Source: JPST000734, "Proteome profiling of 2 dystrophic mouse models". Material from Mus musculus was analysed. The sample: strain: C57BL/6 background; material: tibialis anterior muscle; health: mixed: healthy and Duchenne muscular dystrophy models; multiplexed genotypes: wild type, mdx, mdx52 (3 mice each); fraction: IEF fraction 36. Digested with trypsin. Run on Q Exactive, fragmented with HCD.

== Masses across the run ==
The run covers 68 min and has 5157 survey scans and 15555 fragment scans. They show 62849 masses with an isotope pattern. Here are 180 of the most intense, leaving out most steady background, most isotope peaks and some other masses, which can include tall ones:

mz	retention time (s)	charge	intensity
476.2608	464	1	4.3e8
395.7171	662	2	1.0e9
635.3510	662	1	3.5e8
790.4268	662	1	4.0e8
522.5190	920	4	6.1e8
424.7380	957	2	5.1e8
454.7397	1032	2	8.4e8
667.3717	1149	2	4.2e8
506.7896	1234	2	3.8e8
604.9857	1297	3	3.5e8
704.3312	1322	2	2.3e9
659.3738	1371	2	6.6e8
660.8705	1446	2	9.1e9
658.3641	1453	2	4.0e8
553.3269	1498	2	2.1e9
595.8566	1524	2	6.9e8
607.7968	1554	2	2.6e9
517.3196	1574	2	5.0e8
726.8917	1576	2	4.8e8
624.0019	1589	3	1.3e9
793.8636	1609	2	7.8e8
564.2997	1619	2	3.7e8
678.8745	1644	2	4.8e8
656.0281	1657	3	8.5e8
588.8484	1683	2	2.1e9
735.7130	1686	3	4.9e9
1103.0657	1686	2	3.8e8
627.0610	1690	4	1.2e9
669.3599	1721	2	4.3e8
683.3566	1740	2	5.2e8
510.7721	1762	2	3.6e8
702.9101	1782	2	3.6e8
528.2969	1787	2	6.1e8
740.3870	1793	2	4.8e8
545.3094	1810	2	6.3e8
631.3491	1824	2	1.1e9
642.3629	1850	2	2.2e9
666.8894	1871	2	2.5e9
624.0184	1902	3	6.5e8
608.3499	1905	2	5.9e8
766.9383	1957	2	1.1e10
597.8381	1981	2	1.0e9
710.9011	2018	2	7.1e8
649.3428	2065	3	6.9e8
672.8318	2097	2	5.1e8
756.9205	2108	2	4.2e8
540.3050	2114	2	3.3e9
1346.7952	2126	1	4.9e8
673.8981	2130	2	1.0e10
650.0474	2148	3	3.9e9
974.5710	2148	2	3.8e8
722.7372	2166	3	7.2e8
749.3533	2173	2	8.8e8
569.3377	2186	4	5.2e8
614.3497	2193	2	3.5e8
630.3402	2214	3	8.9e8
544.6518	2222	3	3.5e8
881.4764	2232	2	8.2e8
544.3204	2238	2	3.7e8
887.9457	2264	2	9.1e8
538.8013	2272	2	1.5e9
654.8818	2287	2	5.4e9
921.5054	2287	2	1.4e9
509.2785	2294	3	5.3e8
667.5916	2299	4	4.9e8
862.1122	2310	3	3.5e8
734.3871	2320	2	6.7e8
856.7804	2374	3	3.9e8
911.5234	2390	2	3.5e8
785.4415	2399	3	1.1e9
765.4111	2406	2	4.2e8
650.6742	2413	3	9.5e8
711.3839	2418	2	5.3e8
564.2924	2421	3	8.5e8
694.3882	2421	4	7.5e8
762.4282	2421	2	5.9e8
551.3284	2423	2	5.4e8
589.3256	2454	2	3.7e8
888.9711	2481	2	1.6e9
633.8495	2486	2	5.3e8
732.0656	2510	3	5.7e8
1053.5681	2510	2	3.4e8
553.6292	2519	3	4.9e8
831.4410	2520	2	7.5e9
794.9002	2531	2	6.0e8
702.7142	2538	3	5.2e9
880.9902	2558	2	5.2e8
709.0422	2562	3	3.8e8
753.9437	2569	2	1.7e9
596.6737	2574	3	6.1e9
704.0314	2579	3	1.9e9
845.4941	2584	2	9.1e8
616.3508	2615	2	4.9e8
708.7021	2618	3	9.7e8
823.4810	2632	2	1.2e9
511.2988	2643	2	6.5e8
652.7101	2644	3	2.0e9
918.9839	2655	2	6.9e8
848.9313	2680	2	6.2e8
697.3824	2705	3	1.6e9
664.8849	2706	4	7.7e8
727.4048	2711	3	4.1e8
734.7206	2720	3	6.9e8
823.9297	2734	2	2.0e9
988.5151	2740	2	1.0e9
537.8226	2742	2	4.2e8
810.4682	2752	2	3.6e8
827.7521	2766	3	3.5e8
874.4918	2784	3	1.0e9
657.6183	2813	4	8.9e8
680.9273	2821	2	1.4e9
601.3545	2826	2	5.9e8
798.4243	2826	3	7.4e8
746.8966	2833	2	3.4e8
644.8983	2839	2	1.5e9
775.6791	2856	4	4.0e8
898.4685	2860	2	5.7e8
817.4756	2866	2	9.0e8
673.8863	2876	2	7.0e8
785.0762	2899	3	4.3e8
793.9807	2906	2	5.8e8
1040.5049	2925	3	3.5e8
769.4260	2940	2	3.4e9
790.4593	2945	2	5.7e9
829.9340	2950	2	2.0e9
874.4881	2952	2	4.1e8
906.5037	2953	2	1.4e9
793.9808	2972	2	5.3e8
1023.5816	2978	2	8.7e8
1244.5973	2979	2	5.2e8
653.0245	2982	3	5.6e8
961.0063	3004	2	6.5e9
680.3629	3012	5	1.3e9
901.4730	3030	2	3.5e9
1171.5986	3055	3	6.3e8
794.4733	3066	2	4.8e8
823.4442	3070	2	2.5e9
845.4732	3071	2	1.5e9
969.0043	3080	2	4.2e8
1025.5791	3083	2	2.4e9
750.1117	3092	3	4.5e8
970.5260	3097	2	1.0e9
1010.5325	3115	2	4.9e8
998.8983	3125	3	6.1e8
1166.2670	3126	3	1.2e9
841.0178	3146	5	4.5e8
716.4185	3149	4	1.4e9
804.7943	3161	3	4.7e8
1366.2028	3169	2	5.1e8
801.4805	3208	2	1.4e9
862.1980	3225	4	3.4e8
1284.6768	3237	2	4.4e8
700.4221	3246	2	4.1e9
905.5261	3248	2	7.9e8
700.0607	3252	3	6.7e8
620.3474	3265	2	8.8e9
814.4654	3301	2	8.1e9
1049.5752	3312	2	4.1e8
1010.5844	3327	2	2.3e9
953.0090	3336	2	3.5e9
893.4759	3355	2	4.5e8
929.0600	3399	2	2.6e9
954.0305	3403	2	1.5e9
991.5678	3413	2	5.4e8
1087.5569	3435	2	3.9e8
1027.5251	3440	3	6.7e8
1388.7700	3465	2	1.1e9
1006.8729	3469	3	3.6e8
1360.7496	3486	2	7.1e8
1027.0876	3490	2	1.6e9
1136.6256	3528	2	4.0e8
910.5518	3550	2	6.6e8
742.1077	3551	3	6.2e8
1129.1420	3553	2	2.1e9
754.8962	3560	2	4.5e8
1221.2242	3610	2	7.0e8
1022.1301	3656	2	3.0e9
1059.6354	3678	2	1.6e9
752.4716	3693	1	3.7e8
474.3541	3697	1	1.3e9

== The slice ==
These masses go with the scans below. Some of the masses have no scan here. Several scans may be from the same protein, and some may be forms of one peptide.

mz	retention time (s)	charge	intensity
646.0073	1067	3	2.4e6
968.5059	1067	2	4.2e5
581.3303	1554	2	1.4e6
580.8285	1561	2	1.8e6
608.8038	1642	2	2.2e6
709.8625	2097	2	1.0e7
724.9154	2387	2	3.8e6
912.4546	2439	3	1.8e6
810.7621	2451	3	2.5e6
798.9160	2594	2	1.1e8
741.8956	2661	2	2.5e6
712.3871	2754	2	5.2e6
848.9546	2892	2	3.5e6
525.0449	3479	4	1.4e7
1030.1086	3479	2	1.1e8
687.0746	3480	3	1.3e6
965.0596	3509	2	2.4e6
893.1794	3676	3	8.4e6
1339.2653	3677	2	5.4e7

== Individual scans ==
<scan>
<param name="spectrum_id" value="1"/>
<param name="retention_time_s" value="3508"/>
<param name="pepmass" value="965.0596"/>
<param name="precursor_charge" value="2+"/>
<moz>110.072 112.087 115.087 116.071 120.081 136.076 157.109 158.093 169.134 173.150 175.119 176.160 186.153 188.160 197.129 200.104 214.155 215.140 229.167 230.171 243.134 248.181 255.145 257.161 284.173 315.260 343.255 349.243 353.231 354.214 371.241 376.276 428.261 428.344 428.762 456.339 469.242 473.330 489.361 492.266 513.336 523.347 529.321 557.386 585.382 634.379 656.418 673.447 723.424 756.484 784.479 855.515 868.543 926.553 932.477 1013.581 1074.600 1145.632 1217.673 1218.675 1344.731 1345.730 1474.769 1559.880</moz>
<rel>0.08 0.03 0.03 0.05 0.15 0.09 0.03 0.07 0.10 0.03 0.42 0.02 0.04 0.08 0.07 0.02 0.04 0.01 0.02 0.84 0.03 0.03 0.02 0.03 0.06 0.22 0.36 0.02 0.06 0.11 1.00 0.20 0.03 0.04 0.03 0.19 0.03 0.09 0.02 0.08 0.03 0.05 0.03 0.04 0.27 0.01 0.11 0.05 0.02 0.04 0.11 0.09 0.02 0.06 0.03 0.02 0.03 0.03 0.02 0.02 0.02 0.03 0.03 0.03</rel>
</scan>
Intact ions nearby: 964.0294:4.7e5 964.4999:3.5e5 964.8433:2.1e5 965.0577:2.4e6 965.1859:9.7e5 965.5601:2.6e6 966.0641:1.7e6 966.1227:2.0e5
Possible sequences:
- (tmt)-LLEAQAASGFLLDPVR, probability 99%
Source protein: Plectin (Plec, Q9QXS1)
Peak labels: 112.087 [R-NH3 immonium]; 120.081 [F immonium]; 157.109 [y1-H2O+]; 158.093 [y1-NH3+]; 169.134 [int. PV-CO]; 175.119 [y1+]; 197.129 [int. PV]; 200.104 [int. AQ]; 215.140 [int. LE-CO]; 230.171 [tag ion]; 243.134 [int. LE]; 257.161 [y2-NH3+]; 315.260 [a1+]; 343.255 [b1+]; 353.231 [y3-H2O+]; 354.214 [y3-NH3+]; 371.241 [y3+]; 428.344 [a2+]; 456.339 [b2+]; 469.242 [y4-NH3+]; 557.386 [a3+]; 585.382 [b3+]; 656.418 [b4+]; 756.484 [a5+]; 784.479 [b5+]; 855.515 [b6+]; 926.553 [b7+]; 1013.581 [b8+]; 1074.600 [y10+]; 1145.632 [y11+]; 1217.673 [b10+]; 1218.675 [b10+ isotope]; 1344.731 [y13+]; 1345.730 [y13+ isotope]

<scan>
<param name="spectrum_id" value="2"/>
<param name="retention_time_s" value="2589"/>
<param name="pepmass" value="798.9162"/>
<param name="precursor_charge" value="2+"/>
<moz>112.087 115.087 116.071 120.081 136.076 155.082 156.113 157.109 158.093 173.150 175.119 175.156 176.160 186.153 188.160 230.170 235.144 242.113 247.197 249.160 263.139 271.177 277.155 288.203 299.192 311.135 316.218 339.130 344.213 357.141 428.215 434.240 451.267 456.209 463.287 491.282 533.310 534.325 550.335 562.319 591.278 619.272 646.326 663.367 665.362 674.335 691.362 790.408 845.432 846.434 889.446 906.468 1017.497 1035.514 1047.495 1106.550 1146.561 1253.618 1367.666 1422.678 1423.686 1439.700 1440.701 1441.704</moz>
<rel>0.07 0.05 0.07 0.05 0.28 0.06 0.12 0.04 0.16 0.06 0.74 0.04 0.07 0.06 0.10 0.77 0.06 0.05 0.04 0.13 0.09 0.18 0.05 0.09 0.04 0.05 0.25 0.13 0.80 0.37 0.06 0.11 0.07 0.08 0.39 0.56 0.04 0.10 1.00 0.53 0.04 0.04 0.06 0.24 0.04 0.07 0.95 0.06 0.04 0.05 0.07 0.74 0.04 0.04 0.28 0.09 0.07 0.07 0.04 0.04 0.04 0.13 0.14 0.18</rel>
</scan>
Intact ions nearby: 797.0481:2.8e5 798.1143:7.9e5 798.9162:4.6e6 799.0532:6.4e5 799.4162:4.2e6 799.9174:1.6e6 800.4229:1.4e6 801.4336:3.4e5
Possible sequences:
- (tmt)-NFAEPGSDVYLR, probability 99%
Source protein: Glycogen debranching enzyme (Agl, F8VPN4)
Peak labels: 112.087 [R-NH3 immonium]; 120.081 [F immonium]; 136.076 [Y immonium]; 155.082 [int. PG]; 157.109 [y1-H2O+]; 158.093 [y1-NH3+]; 175.119 [y1+]; 230.170 [tag ion]; 235.144 [int. VY-CO]; 242.113 [int. PGS]; 249.160 [int. YL-CO]; 263.139 [int. VY]; 271.177 [y2-NH3+]; 277.155 [int. YL]; 288.203 [y2+]; 316.218 [a1+]; 344.213 [b1+]; 357.141 [int. PGSD]; 434.240 [y3-NH3+]; 451.267 [y3+]; 456.209 [int. PGSDV]; 463.287 [a2+]; 491.282 [b2+]; 533.310 [y4-NH3+]; 534.325 [a3+]; 550.335 [y4+]; 562.319 [b3+]; 619.272 [int. PGSDVY]; 663.367 [a4+]; 665.362 [y5+]; 674.335 [b4-NH3+]; 691.362 [b4+]; 790.408 [parent-NH3++]; 845.432 [b6+]; 889.446 [y8-NH3+]; 906.468 [y8+]; 1017.497 [y9-H2O+]; 1035.514 [y9+]; 1047.495 [b8+]; 1106.550 [y10+]; 1146.561 [b9+]; 1253.618 [y11+]

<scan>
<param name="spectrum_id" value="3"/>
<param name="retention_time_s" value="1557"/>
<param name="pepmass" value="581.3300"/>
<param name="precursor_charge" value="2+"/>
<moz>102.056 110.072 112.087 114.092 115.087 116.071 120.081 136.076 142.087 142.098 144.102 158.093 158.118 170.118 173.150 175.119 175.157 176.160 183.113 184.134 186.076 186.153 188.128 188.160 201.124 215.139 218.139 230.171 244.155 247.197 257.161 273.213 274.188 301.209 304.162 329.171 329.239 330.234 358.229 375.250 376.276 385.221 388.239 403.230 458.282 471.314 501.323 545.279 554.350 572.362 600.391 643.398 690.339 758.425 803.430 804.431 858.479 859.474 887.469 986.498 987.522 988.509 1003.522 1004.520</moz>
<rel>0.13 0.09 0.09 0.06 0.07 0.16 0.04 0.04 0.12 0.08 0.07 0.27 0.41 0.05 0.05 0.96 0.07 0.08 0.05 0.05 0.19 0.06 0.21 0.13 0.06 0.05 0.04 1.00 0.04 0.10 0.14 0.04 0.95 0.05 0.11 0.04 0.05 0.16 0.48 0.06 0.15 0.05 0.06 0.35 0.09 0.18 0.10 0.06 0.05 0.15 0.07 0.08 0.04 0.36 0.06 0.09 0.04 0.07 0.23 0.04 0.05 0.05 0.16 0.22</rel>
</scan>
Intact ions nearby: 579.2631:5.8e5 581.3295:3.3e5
Possible sequences:
- (tmt)-QLTADEVR via the M+1 peak, probability 99%
Source protein: Ubiquitin thioesterase Zranb1 (Zranb1, Q7M760)
Peak labels: 102.056 [E immonium]; 112.087 [R-NH3 immonium]; 158.093 [y1-NH3+]; 175.119 [y1+]; 215.139 [int. LT]; 230.171 [tag ion]; 257.161 [y2-NH3+]; 274.188 [y2+]; 330.234 [a1+]; 358.229 [b1+]; 385.221 [y3-H2O+]; 403.230 [y3+]; 471.314 [b2+]; 554.350 [b3-H2O+]; 572.362 [b3+]; 643.398 [b4+]; 690.339 [y6+]; 758.425 [b5+]; 803.430 [y7+]; 804.431 [y7+ isotope]; 859.474 [a6+]; 887.469 [b6+]

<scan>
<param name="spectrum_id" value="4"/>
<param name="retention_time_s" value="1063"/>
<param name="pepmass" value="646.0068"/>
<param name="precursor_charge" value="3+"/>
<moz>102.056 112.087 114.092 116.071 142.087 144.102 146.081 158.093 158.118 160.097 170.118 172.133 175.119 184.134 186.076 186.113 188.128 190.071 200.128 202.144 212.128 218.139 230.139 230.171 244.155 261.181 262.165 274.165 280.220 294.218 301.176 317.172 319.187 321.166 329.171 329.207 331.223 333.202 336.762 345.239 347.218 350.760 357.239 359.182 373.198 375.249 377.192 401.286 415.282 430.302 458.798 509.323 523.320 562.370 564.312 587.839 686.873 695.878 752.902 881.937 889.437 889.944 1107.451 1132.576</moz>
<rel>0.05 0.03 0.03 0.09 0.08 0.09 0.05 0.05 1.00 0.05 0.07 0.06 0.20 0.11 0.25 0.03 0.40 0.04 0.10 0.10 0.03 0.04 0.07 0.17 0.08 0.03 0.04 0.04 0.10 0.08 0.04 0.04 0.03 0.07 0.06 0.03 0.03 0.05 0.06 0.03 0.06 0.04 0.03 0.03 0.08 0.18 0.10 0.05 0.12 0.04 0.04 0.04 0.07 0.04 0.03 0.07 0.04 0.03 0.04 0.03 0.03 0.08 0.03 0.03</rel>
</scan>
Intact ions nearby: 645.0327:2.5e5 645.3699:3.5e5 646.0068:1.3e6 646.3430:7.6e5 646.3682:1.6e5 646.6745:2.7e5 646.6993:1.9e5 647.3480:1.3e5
Possible sequences:
- (tmt)-K(tmt)IESEEDTNQER, probability 99%
Source protein: Golgi phosphoprotein 3-like (Golph3l, Q8R088)
Peak labels: 102.056 [E immonium]; 112.087 [R-NH3 immonium]; 158.093 [y1-NH3+]; 175.119 [y1+]; 230.171 [tag ion]; 294.218 [b1++]; 350.760 [b2++]; 415.282 [b3++]; 458.798 [b4++]; 523.320 [b5++]; 587.839 [b6++]; 686.873 [b8-H2O++]; 695.878 [b8++]; 752.902 [b9++]; 1107.451 [y9+]

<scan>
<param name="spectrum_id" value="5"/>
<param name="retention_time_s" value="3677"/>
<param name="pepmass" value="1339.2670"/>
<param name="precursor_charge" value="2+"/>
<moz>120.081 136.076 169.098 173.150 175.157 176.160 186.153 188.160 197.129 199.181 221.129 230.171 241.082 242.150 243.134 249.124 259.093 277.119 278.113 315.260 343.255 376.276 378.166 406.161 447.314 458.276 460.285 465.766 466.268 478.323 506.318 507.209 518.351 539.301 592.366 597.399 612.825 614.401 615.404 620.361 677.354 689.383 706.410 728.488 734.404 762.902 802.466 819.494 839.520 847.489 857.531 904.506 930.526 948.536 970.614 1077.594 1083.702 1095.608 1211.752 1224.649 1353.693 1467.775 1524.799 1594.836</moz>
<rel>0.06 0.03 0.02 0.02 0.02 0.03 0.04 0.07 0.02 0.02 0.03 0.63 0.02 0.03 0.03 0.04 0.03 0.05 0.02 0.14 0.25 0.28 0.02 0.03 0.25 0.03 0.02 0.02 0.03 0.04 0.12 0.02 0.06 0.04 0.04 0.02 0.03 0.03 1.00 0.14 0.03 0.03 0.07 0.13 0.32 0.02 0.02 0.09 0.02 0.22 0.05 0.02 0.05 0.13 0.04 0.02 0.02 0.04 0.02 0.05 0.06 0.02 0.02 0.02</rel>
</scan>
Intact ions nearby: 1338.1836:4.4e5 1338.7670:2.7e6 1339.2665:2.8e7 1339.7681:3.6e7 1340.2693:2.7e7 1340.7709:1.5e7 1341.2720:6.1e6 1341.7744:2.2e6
Possible sequences:
- (tmt)-LYNNITFEELGALLEIPAAK(tmt), probability 99%
Source protein: COP9 signalosome complex subunit 4 (Cops4, O88544)
Peak labels: 120.081 [F immonium]; 136.076 [Y immonium]; 169.098 [int. PA]; 221.129 [int. TF-CO]; 230.171 [tag ion]; 241.082 [int. EE-H2O]; 242.150 [int. LGA]; 243.134 [int. EL]; 249.124 [int. TF]; 259.093 [int. EE]; 277.119 [int. FE]; 278.113 [int. YN]; 315.260 [a1+]; 343.255 [b1+]; 376.276 [y1+]; 378.166 [int. TFE]; 406.161 [int. FEE]; 447.314 [y2+]; 478.323 [a2+]; 506.318 [b2+]; 507.209 [int. TFEE]; 518.351 [y3+]; 592.366 [a3+]; 615.404 [y4+]; 620.361 [b3+]; 706.410 [a4+]; 728.488 [y5+]; 734.404 [b4+]; 819.494 [a5+]; 839.520 [y6-H2O+]; 847.489 [b5+]; 857.531 [y6+]; 930.526 [b6-H2O+]; 948.536 [b6+]; 970.614 [y7+]; 1077.594 [b7-H2O+]; 1083.702 [y8+]; 1095.608 [b7+]; 1211.752 [y10+]; 1224.649 [b8+]; 1353.693 [b9+]; 1594.836 [b12+]

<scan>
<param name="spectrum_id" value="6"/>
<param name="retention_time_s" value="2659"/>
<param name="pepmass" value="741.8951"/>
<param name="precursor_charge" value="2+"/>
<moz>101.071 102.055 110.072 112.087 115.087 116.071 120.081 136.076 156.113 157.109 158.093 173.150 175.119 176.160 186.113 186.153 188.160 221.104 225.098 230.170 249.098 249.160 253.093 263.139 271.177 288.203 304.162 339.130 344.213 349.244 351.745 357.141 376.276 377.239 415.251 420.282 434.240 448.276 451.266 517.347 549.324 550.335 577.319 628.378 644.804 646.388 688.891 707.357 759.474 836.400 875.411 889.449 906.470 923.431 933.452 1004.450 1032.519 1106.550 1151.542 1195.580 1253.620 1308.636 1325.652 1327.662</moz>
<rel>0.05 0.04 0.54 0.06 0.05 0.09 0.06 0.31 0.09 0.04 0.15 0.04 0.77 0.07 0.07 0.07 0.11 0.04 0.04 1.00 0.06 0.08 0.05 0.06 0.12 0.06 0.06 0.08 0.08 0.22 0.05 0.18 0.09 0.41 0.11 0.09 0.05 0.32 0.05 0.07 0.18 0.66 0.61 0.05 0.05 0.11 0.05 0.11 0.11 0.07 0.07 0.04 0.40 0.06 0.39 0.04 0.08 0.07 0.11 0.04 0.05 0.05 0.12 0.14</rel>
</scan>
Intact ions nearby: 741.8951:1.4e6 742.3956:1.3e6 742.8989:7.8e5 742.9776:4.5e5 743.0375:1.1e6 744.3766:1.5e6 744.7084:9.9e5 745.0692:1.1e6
Relative to scan 2, the neutral mass is about 114.04 Da lighter. Shared peaks include that scan's y1+, y2+, y3+, y4+, y8+ and y10+. Shifted by that mass: scan 2's b2+ to 377.239 (b1+ here), b3+ to 448.276 (b2+ here), b4+ to 577.319 (b3+ here), b8+ to 933.452 (b7+ here), b9+ to 1032.519 (b8+ here).
Possible sequences:
- (tmt)-FAEPGSDVYLR, probability 99%
Source protein: Glycogen debranching enzyme (Agl, F8VPN4)
Peak labels: 102.055 [E immonium]; 112.087 [R-NH3 immonium]; 120.081 [F immonium]; 136.076 [Y immonium]; 157.109 [y1-H2O+]; 158.093 [y1-NH3+]; 175.119 [y1+]; 230.170 [tag ion]; 263.139 [int. VY]; 271.177 [y2-NH3+]; 288.203 [y2+]; 349.244 [a1+]; 357.141 [int. PGSD]; 377.239 [b1+]; 420.282 [a2+]; 434.240 [y3-NH3+]; 448.276 [b2+]; 451.266 [y3+]; 549.324 [a3+]; 550.335 [y4+]; 577.319 [b3+]; 889.449 [y8-NH3+]; 906.470 [y8+]; 933.452 [b7+]; 1032.519 [b8+]; 1106.550 [y10+]; 1195.580 [b9+]

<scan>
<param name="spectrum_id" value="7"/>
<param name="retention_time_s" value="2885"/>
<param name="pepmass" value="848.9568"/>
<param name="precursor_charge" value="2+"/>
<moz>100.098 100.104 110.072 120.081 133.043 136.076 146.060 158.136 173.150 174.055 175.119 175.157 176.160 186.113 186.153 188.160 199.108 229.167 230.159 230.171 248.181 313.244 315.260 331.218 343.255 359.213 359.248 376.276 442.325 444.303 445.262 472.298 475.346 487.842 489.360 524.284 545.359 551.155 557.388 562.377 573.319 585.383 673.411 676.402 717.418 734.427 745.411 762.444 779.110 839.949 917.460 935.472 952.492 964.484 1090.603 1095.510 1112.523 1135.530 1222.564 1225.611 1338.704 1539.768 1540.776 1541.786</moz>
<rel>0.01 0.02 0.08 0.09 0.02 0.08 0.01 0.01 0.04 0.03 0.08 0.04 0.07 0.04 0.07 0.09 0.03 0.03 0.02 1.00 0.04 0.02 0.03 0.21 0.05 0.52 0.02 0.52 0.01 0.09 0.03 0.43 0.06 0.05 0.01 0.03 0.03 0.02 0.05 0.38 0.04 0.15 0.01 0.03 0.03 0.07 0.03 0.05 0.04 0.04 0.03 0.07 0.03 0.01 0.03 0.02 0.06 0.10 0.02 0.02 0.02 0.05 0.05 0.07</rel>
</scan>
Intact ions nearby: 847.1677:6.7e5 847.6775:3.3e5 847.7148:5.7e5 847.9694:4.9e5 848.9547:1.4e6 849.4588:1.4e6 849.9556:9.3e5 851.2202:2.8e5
Possible sequences:
- (tmt)-ELIC(cam)W(diox)GDSVK(tmt), probability 90%
Source protein: Glycogen debranching enzyme (Agl, F8VPN4)
Peak labels: 133.043 [C(cam) immonium]; 230.171 [tag ion]; 331.218 [a1+]; 359.213 [b1+]; 359.248 [y1-NH3+]; 376.276 [y1+]; 444.303 [a2+]; 472.298 [b2+]; 475.346 [y2+]; 551.155 [int. C(cam)W(diox)GD]; 557.388 [a3+]; 562.377 [y3+]; 585.383 [b3+]; 717.418 [a4+]; 734.427 [y5+]; 745.411 [b4+]; 839.949 [parent-H2O++]; 935.472 [y6-NH3+]; 952.492 [y6+]; 1095.510 [y7-NH3+]; 1112.523 [y7+]; 1135.530 [b7+]; 1222.564 [b8+]; 1225.611 [y8+]; 1338.704 [y9+]

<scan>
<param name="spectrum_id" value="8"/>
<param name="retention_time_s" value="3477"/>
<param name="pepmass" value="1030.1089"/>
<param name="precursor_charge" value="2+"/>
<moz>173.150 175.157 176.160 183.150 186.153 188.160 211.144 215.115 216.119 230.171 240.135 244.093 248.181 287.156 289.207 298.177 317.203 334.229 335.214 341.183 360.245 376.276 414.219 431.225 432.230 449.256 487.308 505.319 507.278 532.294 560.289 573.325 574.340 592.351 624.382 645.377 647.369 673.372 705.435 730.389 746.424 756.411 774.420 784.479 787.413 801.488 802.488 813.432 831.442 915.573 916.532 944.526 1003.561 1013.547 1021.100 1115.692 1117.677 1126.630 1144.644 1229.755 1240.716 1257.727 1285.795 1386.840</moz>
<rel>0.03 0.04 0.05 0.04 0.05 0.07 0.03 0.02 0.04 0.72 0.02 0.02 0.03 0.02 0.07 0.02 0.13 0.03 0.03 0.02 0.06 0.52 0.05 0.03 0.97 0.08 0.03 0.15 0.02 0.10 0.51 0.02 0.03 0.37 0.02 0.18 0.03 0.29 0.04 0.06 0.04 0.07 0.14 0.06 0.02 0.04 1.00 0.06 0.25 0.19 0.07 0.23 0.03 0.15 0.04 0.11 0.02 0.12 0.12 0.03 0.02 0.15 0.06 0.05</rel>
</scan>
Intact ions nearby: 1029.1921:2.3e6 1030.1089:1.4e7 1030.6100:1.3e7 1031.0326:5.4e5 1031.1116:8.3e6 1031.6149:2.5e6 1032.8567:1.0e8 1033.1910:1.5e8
Possible sequences:
- (tmt)-SDQLTGLSLLPLSEK(tmt), probability 99%
Source protein: Plectin (Plec, Q9QXS1)
Peak labels: 183.150 [int. LP-CO]; 211.144 [int. LP]; 230.171 [tag ion]; 244.093 [int. DQ]; 289.207 [a1+]; 298.177 [int. PLS]; 317.203 [b1+]; 376.276 [y1+]; 414.219 [b2-H2O+]; 432.230 [b2+]; 487.308 [y2-H2O+]; 505.319 [y2+]; 532.294 [a3+]; 560.289 [b3+]; 574.340 [y3-H2O+]; 592.351 [y3+]; 645.377 [a4+]; 673.372 [b4+]; 705.435 [y4+]; 746.424 [a5+]; 756.411 [b5-H2O+]; 774.420 [b5+]; 784.479 [y5-H2O+]; 802.488 [y5+]; 813.432 [b6-H2O+]; 831.442 [b6+]; 915.573 [y6+]; 916.532 [a7+]; 944.526 [b7+]; 1013.547 [b8-H2O+]; 1021.100 [parent-H2O++]; 1115.692 [y8+]; 1126.630 [b9-H2O+]; 1144.644 [b9+]; 1257.727 [b10+]; 1285.795 [y10+]; 1386.840 [y11+]

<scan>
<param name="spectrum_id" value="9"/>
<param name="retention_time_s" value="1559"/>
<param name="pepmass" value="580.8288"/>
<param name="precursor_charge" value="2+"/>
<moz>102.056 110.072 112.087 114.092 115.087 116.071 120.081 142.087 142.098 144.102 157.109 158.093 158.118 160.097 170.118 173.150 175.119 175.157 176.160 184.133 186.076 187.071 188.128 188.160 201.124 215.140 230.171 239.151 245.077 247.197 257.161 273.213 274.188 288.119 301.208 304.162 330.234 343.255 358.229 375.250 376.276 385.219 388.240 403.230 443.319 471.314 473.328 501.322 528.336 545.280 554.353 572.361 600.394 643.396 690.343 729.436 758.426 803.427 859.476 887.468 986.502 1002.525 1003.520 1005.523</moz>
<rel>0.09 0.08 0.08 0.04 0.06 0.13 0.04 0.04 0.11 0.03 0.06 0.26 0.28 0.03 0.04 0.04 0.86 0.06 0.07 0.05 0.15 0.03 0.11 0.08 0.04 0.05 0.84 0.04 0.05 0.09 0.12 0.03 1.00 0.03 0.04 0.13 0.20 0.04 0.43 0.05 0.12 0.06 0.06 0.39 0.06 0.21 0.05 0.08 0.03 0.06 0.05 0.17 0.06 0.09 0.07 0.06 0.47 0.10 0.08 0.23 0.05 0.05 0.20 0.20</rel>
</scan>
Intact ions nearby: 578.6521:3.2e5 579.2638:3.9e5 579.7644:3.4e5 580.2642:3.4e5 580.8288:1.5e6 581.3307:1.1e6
Possible sequences:
- (tmt)-QLTADEVR, probability 99%
Source protein: Ubiquitin thioesterase Zranb1 (Zranb1, Q7M760)
Peak labels: 102.056 [E immonium]; 112.087 [R-NH3 immonium]; 157.109 [y1-H2O+]; 158.093 [y1-NH3+]; 175.119 [y1+]; 187.071 [int. AD]; 215.140 [int. LT]; 230.171 [tag ion]; 245.077 [int. DE]; 257.161 [y2-NH3+]; 274.188 [y2+]; 288.119 [int. TAD]; 330.234 [a1+]; 358.229 [b1+]; 385.219 [y3-H2O+]; 403.230 [y3+]; 443.319 [a2+]; 471.314 [b2+]; 554.353 [b3-H2O+]; 572.361 [b3+]; 643.396 [b4+]; 690.343 [y6+]; 758.426 [b5+]; 803.427 [y7+]; 859.476 [a6+]; 887.468 [b6+]

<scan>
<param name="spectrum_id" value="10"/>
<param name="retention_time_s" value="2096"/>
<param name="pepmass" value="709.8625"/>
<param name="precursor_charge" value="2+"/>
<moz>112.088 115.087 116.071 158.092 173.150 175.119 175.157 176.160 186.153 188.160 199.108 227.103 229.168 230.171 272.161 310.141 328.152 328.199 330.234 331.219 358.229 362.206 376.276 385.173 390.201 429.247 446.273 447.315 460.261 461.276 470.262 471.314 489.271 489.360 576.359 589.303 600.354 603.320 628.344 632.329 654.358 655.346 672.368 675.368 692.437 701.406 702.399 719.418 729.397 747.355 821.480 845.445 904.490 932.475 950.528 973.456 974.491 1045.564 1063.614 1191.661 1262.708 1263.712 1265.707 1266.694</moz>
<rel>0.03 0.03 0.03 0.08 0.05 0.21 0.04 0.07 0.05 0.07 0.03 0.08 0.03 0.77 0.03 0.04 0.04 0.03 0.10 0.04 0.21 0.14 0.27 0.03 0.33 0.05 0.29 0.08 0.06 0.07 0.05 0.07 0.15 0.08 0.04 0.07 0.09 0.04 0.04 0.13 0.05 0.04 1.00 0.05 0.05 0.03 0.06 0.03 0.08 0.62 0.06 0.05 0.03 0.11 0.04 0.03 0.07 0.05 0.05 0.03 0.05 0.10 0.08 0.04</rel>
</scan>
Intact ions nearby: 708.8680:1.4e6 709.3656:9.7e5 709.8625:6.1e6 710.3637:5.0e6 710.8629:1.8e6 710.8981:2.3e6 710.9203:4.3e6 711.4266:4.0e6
Possible sequences:
- (tmt)-C(cam)VE(me)DPETGLR, probability 90%
Source protein: Plectin (Plec, Q9QXS1)
Peak labels: 112.088 [R-NH3 immonium]; 158.092 [y1-NH3+]; 175.119 [y1+]; 199.108 [int. PE-CO]; 227.103 [int. PE]; 230.171 [tag ion]; 272.161 [int. TGL]; 310.141 [int. PET-H2O]; 328.152 [int. PET]; 328.199 [y3-NH3+]; 362.206 [a1+]; 385.173 [int. PETG]; 390.201 [b1+]; 429.247 [y4-NH3+]; 446.273 [y4+]; 461.276 [a2+]; 489.271 [b2+]; 632.329 [b3+]; 654.358 [y6-H2O+]; 655.346 [y6-NH3+]; 672.368 [y6+]; 747.355 [b4+]; 973.456 [b6+]

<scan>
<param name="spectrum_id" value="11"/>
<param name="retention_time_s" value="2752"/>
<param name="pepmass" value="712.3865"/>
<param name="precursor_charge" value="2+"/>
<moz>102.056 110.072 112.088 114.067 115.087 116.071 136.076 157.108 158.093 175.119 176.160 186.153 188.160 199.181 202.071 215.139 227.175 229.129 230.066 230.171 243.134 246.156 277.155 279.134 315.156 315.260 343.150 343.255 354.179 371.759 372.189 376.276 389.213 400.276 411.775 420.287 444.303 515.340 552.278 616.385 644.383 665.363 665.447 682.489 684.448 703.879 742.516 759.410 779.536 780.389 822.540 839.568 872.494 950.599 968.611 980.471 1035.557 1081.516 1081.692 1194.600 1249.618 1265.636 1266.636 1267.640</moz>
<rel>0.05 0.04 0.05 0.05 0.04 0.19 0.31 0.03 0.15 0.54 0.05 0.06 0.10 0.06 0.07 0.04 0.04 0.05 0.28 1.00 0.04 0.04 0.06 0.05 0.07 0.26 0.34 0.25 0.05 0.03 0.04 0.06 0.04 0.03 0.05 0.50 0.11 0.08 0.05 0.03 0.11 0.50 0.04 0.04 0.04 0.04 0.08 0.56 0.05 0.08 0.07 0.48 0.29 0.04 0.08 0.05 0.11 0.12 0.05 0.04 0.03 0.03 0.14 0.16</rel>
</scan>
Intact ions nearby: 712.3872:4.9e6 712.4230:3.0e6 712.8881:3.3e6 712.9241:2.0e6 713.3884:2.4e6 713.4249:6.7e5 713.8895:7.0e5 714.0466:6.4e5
Possible sequences:
- (tmt)-LTAEDLYE(me)AR, probability 90%
Source protein: Plectin (Plec, Q9QXS1)
Peak labels: 102.056 [E immonium]; 112.088 [R-NH3 immonium]; 136.076 [Y immonium]; 157.108 [y1-H2O+]; 158.093 [y1-NH3+]; 175.119 [y1+]; 229.129 [y2-NH3+]; 230.171 [tag ion]; 246.156 [y2+]; 277.155 [int. LY]; 315.260 [a1+]; 343.255 [b1+]; 372.189 [y3-NH3+]; 389.213 [y3+]; 444.303 [b2+]; 515.340 [b3+]; 552.278 [y4+]; 616.385 [a4+]; 644.383 [b4+]; 665.363 [y5+]; 703.879 [parent-NH3++]; 759.410 [b5+]; 780.389 [y6+]; 872.494 [b6+]; 980.471 [y8+]; 1035.557 [b7+]; 1081.516 [y9+]

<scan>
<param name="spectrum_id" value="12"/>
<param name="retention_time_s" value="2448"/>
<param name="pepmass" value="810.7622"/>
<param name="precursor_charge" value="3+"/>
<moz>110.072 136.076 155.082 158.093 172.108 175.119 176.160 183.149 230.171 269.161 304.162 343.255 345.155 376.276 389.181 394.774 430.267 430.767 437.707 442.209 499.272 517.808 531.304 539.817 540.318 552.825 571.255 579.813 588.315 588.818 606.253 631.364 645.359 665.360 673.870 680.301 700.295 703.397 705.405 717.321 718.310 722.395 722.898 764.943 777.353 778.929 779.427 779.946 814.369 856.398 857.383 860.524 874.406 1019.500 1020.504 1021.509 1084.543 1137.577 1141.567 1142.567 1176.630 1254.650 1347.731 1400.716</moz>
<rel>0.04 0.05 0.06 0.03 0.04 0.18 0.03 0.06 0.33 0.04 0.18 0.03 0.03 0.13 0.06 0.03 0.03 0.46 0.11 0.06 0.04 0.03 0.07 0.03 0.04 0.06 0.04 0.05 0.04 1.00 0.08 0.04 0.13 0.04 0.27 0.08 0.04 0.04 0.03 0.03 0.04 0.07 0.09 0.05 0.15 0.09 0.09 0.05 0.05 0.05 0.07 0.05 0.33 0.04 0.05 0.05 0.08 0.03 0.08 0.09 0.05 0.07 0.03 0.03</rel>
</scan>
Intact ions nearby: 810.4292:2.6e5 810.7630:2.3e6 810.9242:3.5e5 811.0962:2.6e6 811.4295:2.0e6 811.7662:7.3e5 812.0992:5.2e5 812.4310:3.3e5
Possible sequences:
- (tmt)-GK(tmt)TDSNDLGPLPPGW(kyn)EER, probability 85%
Source protein: E3 ubiquitin-protein ligase NEDD4 (Nedd4, P46935)
Peak labels: 155.082 [int. GP]; 158.093 [y1-NH3+]; 175.119 [y1+]; 230.171 [tag ion]; 304.162 [y2+]; 345.155 [int. PGW(kyn)]; 389.181 [y6++]; 430.767 [b4++]; 437.707 [y7++]; 442.209 [int. PPGW(kyn)]; 531.304 [b6++]; 571.255 [int. PPGW(kyn)E]; 579.813 [b7-H2O++]; 588.818 [b7++]; 606.253 [y4-NH3+]; 645.359 [b8++]; 665.360 [b9-NH3++]; 673.870 [b9++]; 680.301 [y5+]; 700.295 [int. PPGW(kyn)EE]; 722.395 [b10++]; 722.898 [b10++ isotope]; 777.353 [y6+]; 856.398 [y7-H2O+]; 857.383 [y7-NH3+]; 860.524 [b4+]; 874.406 [y7+]; 1084.543 [y9+]; 1141.567 [y10+]; 1142.567 [y10+ isotope]; 1176.630 [b7+]; 1254.650 [y11+]

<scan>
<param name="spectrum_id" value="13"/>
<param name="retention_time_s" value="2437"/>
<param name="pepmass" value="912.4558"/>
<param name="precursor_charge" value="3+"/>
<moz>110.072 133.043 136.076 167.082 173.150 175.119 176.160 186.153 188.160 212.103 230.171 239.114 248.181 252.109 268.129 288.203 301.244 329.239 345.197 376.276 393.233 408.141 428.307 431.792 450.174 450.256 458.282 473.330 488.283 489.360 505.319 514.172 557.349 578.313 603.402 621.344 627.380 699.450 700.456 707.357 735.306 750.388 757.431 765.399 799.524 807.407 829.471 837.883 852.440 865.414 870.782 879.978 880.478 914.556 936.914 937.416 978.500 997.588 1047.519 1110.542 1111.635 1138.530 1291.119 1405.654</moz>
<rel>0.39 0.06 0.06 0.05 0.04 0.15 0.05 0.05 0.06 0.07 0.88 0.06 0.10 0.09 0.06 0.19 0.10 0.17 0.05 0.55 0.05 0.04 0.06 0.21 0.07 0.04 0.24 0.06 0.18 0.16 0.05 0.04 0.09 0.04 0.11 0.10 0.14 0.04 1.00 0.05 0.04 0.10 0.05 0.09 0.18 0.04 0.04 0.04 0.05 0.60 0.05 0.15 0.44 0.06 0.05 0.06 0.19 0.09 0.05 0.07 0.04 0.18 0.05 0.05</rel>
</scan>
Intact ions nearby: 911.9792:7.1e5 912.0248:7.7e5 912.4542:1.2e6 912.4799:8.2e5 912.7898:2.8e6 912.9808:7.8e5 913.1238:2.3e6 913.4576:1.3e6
Possible sequences:
- (tmt)-K(succ)YEDIC(cam)PSTHNM(ox)DVPNIK(tmt), probability 90%
Source protein: Eukaryotic translation initiation factor 5A-1 (Eif5a, P63242) (or a close relative)
Peak labels: 110.072 [H immonium]; 133.043 [C(cam) immonium]; 136.076 [Y immonium]; 212.103 [int. PN]; 230.171 [tag ion]; 239.114 [int. TH]; 252.109 [int. HN]; 376.276 [y1+]; 408.141 [int. YED]; 458.282 [b1+]; 489.360 [y2+]; 514.172 [int. HNM(ox)D]; 603.402 [y3+]; 621.344 [b2+]; 700.456 [y4+]; 750.388 [b3+]; 799.524 [y5+]; 837.883 [b11++]; 865.414 [b4+]; 914.556 [y6+]; 978.500 [b5+]; 997.588 [y7-CH4SO+]; 1110.542 [a6+]; 1111.635 [y8-CH4SO+]; 1138.530 [b6+]; 1405.654 [b9-H2O+]

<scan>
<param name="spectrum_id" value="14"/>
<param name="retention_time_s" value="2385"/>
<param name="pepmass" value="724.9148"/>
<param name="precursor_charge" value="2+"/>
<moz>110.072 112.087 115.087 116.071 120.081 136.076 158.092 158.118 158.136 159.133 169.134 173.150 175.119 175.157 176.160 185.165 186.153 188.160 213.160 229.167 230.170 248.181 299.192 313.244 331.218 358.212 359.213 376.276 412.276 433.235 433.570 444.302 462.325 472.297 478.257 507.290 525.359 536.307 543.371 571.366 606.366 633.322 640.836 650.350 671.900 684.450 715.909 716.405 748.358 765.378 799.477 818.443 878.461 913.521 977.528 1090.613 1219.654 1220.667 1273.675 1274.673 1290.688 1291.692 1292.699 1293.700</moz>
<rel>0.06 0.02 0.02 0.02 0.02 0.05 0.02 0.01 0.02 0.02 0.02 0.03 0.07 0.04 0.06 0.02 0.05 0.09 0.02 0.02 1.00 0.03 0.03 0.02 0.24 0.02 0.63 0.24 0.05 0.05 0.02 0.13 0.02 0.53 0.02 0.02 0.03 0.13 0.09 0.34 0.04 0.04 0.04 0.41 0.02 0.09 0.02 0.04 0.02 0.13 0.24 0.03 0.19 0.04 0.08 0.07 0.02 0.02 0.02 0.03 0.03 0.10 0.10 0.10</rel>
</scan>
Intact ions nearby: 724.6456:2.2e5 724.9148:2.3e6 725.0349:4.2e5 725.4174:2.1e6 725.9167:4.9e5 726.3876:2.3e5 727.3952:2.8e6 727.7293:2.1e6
Possible sequences:
- (tmt)-ELVLDNC(cam)K(tmt), probability 99%
Source protein: Acidic leucine-rich nuclear phosphoprotein 32 family member A (Anp32a, O35381) (or a close relative)
Peak labels: 185.165 [int. LV-CO]; 213.160 [int. LV]; 230.170 [tag ion]; 331.218 [a1+]; 359.213 [b1+]; 376.276 [y1+]; 444.302 [a2+]; 472.297 [b2+]; 536.307 [y2+]; 543.371 [a3+]; 571.366 [b3+]; 633.322 [y3-NH3+]; 650.350 [y3+]; 684.450 [b4+]; 715.909 [parent-H2O++]; 716.405 [parent-NH3++]; 765.378 [y4+]; 799.477 [b5+]; 878.461 [y5+]; 913.521 [b6+]; 977.528 [y6+]; 1090.613 [y7+]

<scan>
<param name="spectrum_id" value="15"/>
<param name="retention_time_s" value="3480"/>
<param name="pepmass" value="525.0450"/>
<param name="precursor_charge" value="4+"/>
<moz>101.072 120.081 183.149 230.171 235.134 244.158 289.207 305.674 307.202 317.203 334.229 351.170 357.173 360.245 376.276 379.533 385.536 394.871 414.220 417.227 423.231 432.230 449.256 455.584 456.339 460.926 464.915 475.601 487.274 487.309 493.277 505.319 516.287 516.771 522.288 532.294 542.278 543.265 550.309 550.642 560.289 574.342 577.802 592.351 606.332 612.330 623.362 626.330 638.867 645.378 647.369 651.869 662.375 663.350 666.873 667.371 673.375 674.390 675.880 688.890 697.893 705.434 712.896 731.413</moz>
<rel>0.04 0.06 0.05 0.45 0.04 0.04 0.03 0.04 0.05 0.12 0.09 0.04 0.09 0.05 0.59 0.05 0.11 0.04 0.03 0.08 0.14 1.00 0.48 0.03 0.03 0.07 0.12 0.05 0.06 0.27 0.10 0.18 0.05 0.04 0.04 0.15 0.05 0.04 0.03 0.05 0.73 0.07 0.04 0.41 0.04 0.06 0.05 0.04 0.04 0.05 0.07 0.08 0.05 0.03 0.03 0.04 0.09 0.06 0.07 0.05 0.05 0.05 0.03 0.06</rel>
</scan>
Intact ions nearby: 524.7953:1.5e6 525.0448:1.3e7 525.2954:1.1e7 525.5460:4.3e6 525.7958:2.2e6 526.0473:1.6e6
Possible sequences: unidentified

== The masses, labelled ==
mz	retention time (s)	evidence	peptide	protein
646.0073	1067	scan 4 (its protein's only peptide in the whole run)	(tmt)-K(tmt)IESEEDTNQER	Golph3l (rests on one peptide)
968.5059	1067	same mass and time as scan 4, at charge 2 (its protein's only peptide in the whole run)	(tmt)-K(tmt)IESEEDTNQER	Golph3l (rests on one peptide)
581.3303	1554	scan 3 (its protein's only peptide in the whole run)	(tmt)-QLTADEVR via the M+1 peak	Zranb1 (rests on one peptide)
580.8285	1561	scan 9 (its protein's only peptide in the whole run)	(tmt)-QLTADEVR	Zranb1 (rests on one peptide)
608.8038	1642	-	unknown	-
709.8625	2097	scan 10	(tmt)-C(cam)VE(me)DPETGLR	Plec
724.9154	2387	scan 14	(tmt)-ELVLDNC(cam)K(tmt)	Anp32a (or a close relative)
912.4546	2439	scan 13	(tmt)-K(succ)YEDIC(cam)PSTHNM(ox)DVPNIK(tmt)	Eif5a (or a close relative)
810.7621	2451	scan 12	(tmt)-GK(tmt)TDSNDLGPLPPGW(kyn)EER	Nedd4
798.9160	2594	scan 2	(tmt)-NFAEPGSDVYLR	Agl
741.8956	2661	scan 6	(tmt)-FAEPGSDVYLR	Agl
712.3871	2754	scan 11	(tmt)-LTAEDLYE(me)AR	Plec
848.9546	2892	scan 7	(tmt)-ELIC(cam)W(diox)GDSVK(tmt)	Agl
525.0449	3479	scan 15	unknown	-
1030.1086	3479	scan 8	(tmt)-SDQLTGLSLLPLSEK(tmt)	Plec
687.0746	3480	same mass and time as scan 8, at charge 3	(tmt)-SDQLTGLSLLPLSEK(tmt)	Plec
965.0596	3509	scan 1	(tmt)-LLEAQAASGFLLDPVR	Plec
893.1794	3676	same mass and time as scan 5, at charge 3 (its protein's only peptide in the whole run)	(tmt)-LYNNITFEELGALLEIPAAK(tmt)	Cops4 (rests on one peptide)
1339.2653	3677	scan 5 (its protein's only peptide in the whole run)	(tmt)-LYNNITFEELGALLEIPAAK(tmt)	Cops4 (rests on one peptide)

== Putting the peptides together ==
- Scans 1, 8, 10 and 11: 4 peptides of Plectin (Plec, Q9QXS1). These scans cover residues 2873-2888, 3015-3024, 3345-3359 and 3791-3800 of its 4691 residues.
- Scans 2, 6 and 7: 3 peptides of Glycogen debranching enzyme (Agl, F8VPN4). These scans cover residues 470-481 and 483-492 of its 1532 residues.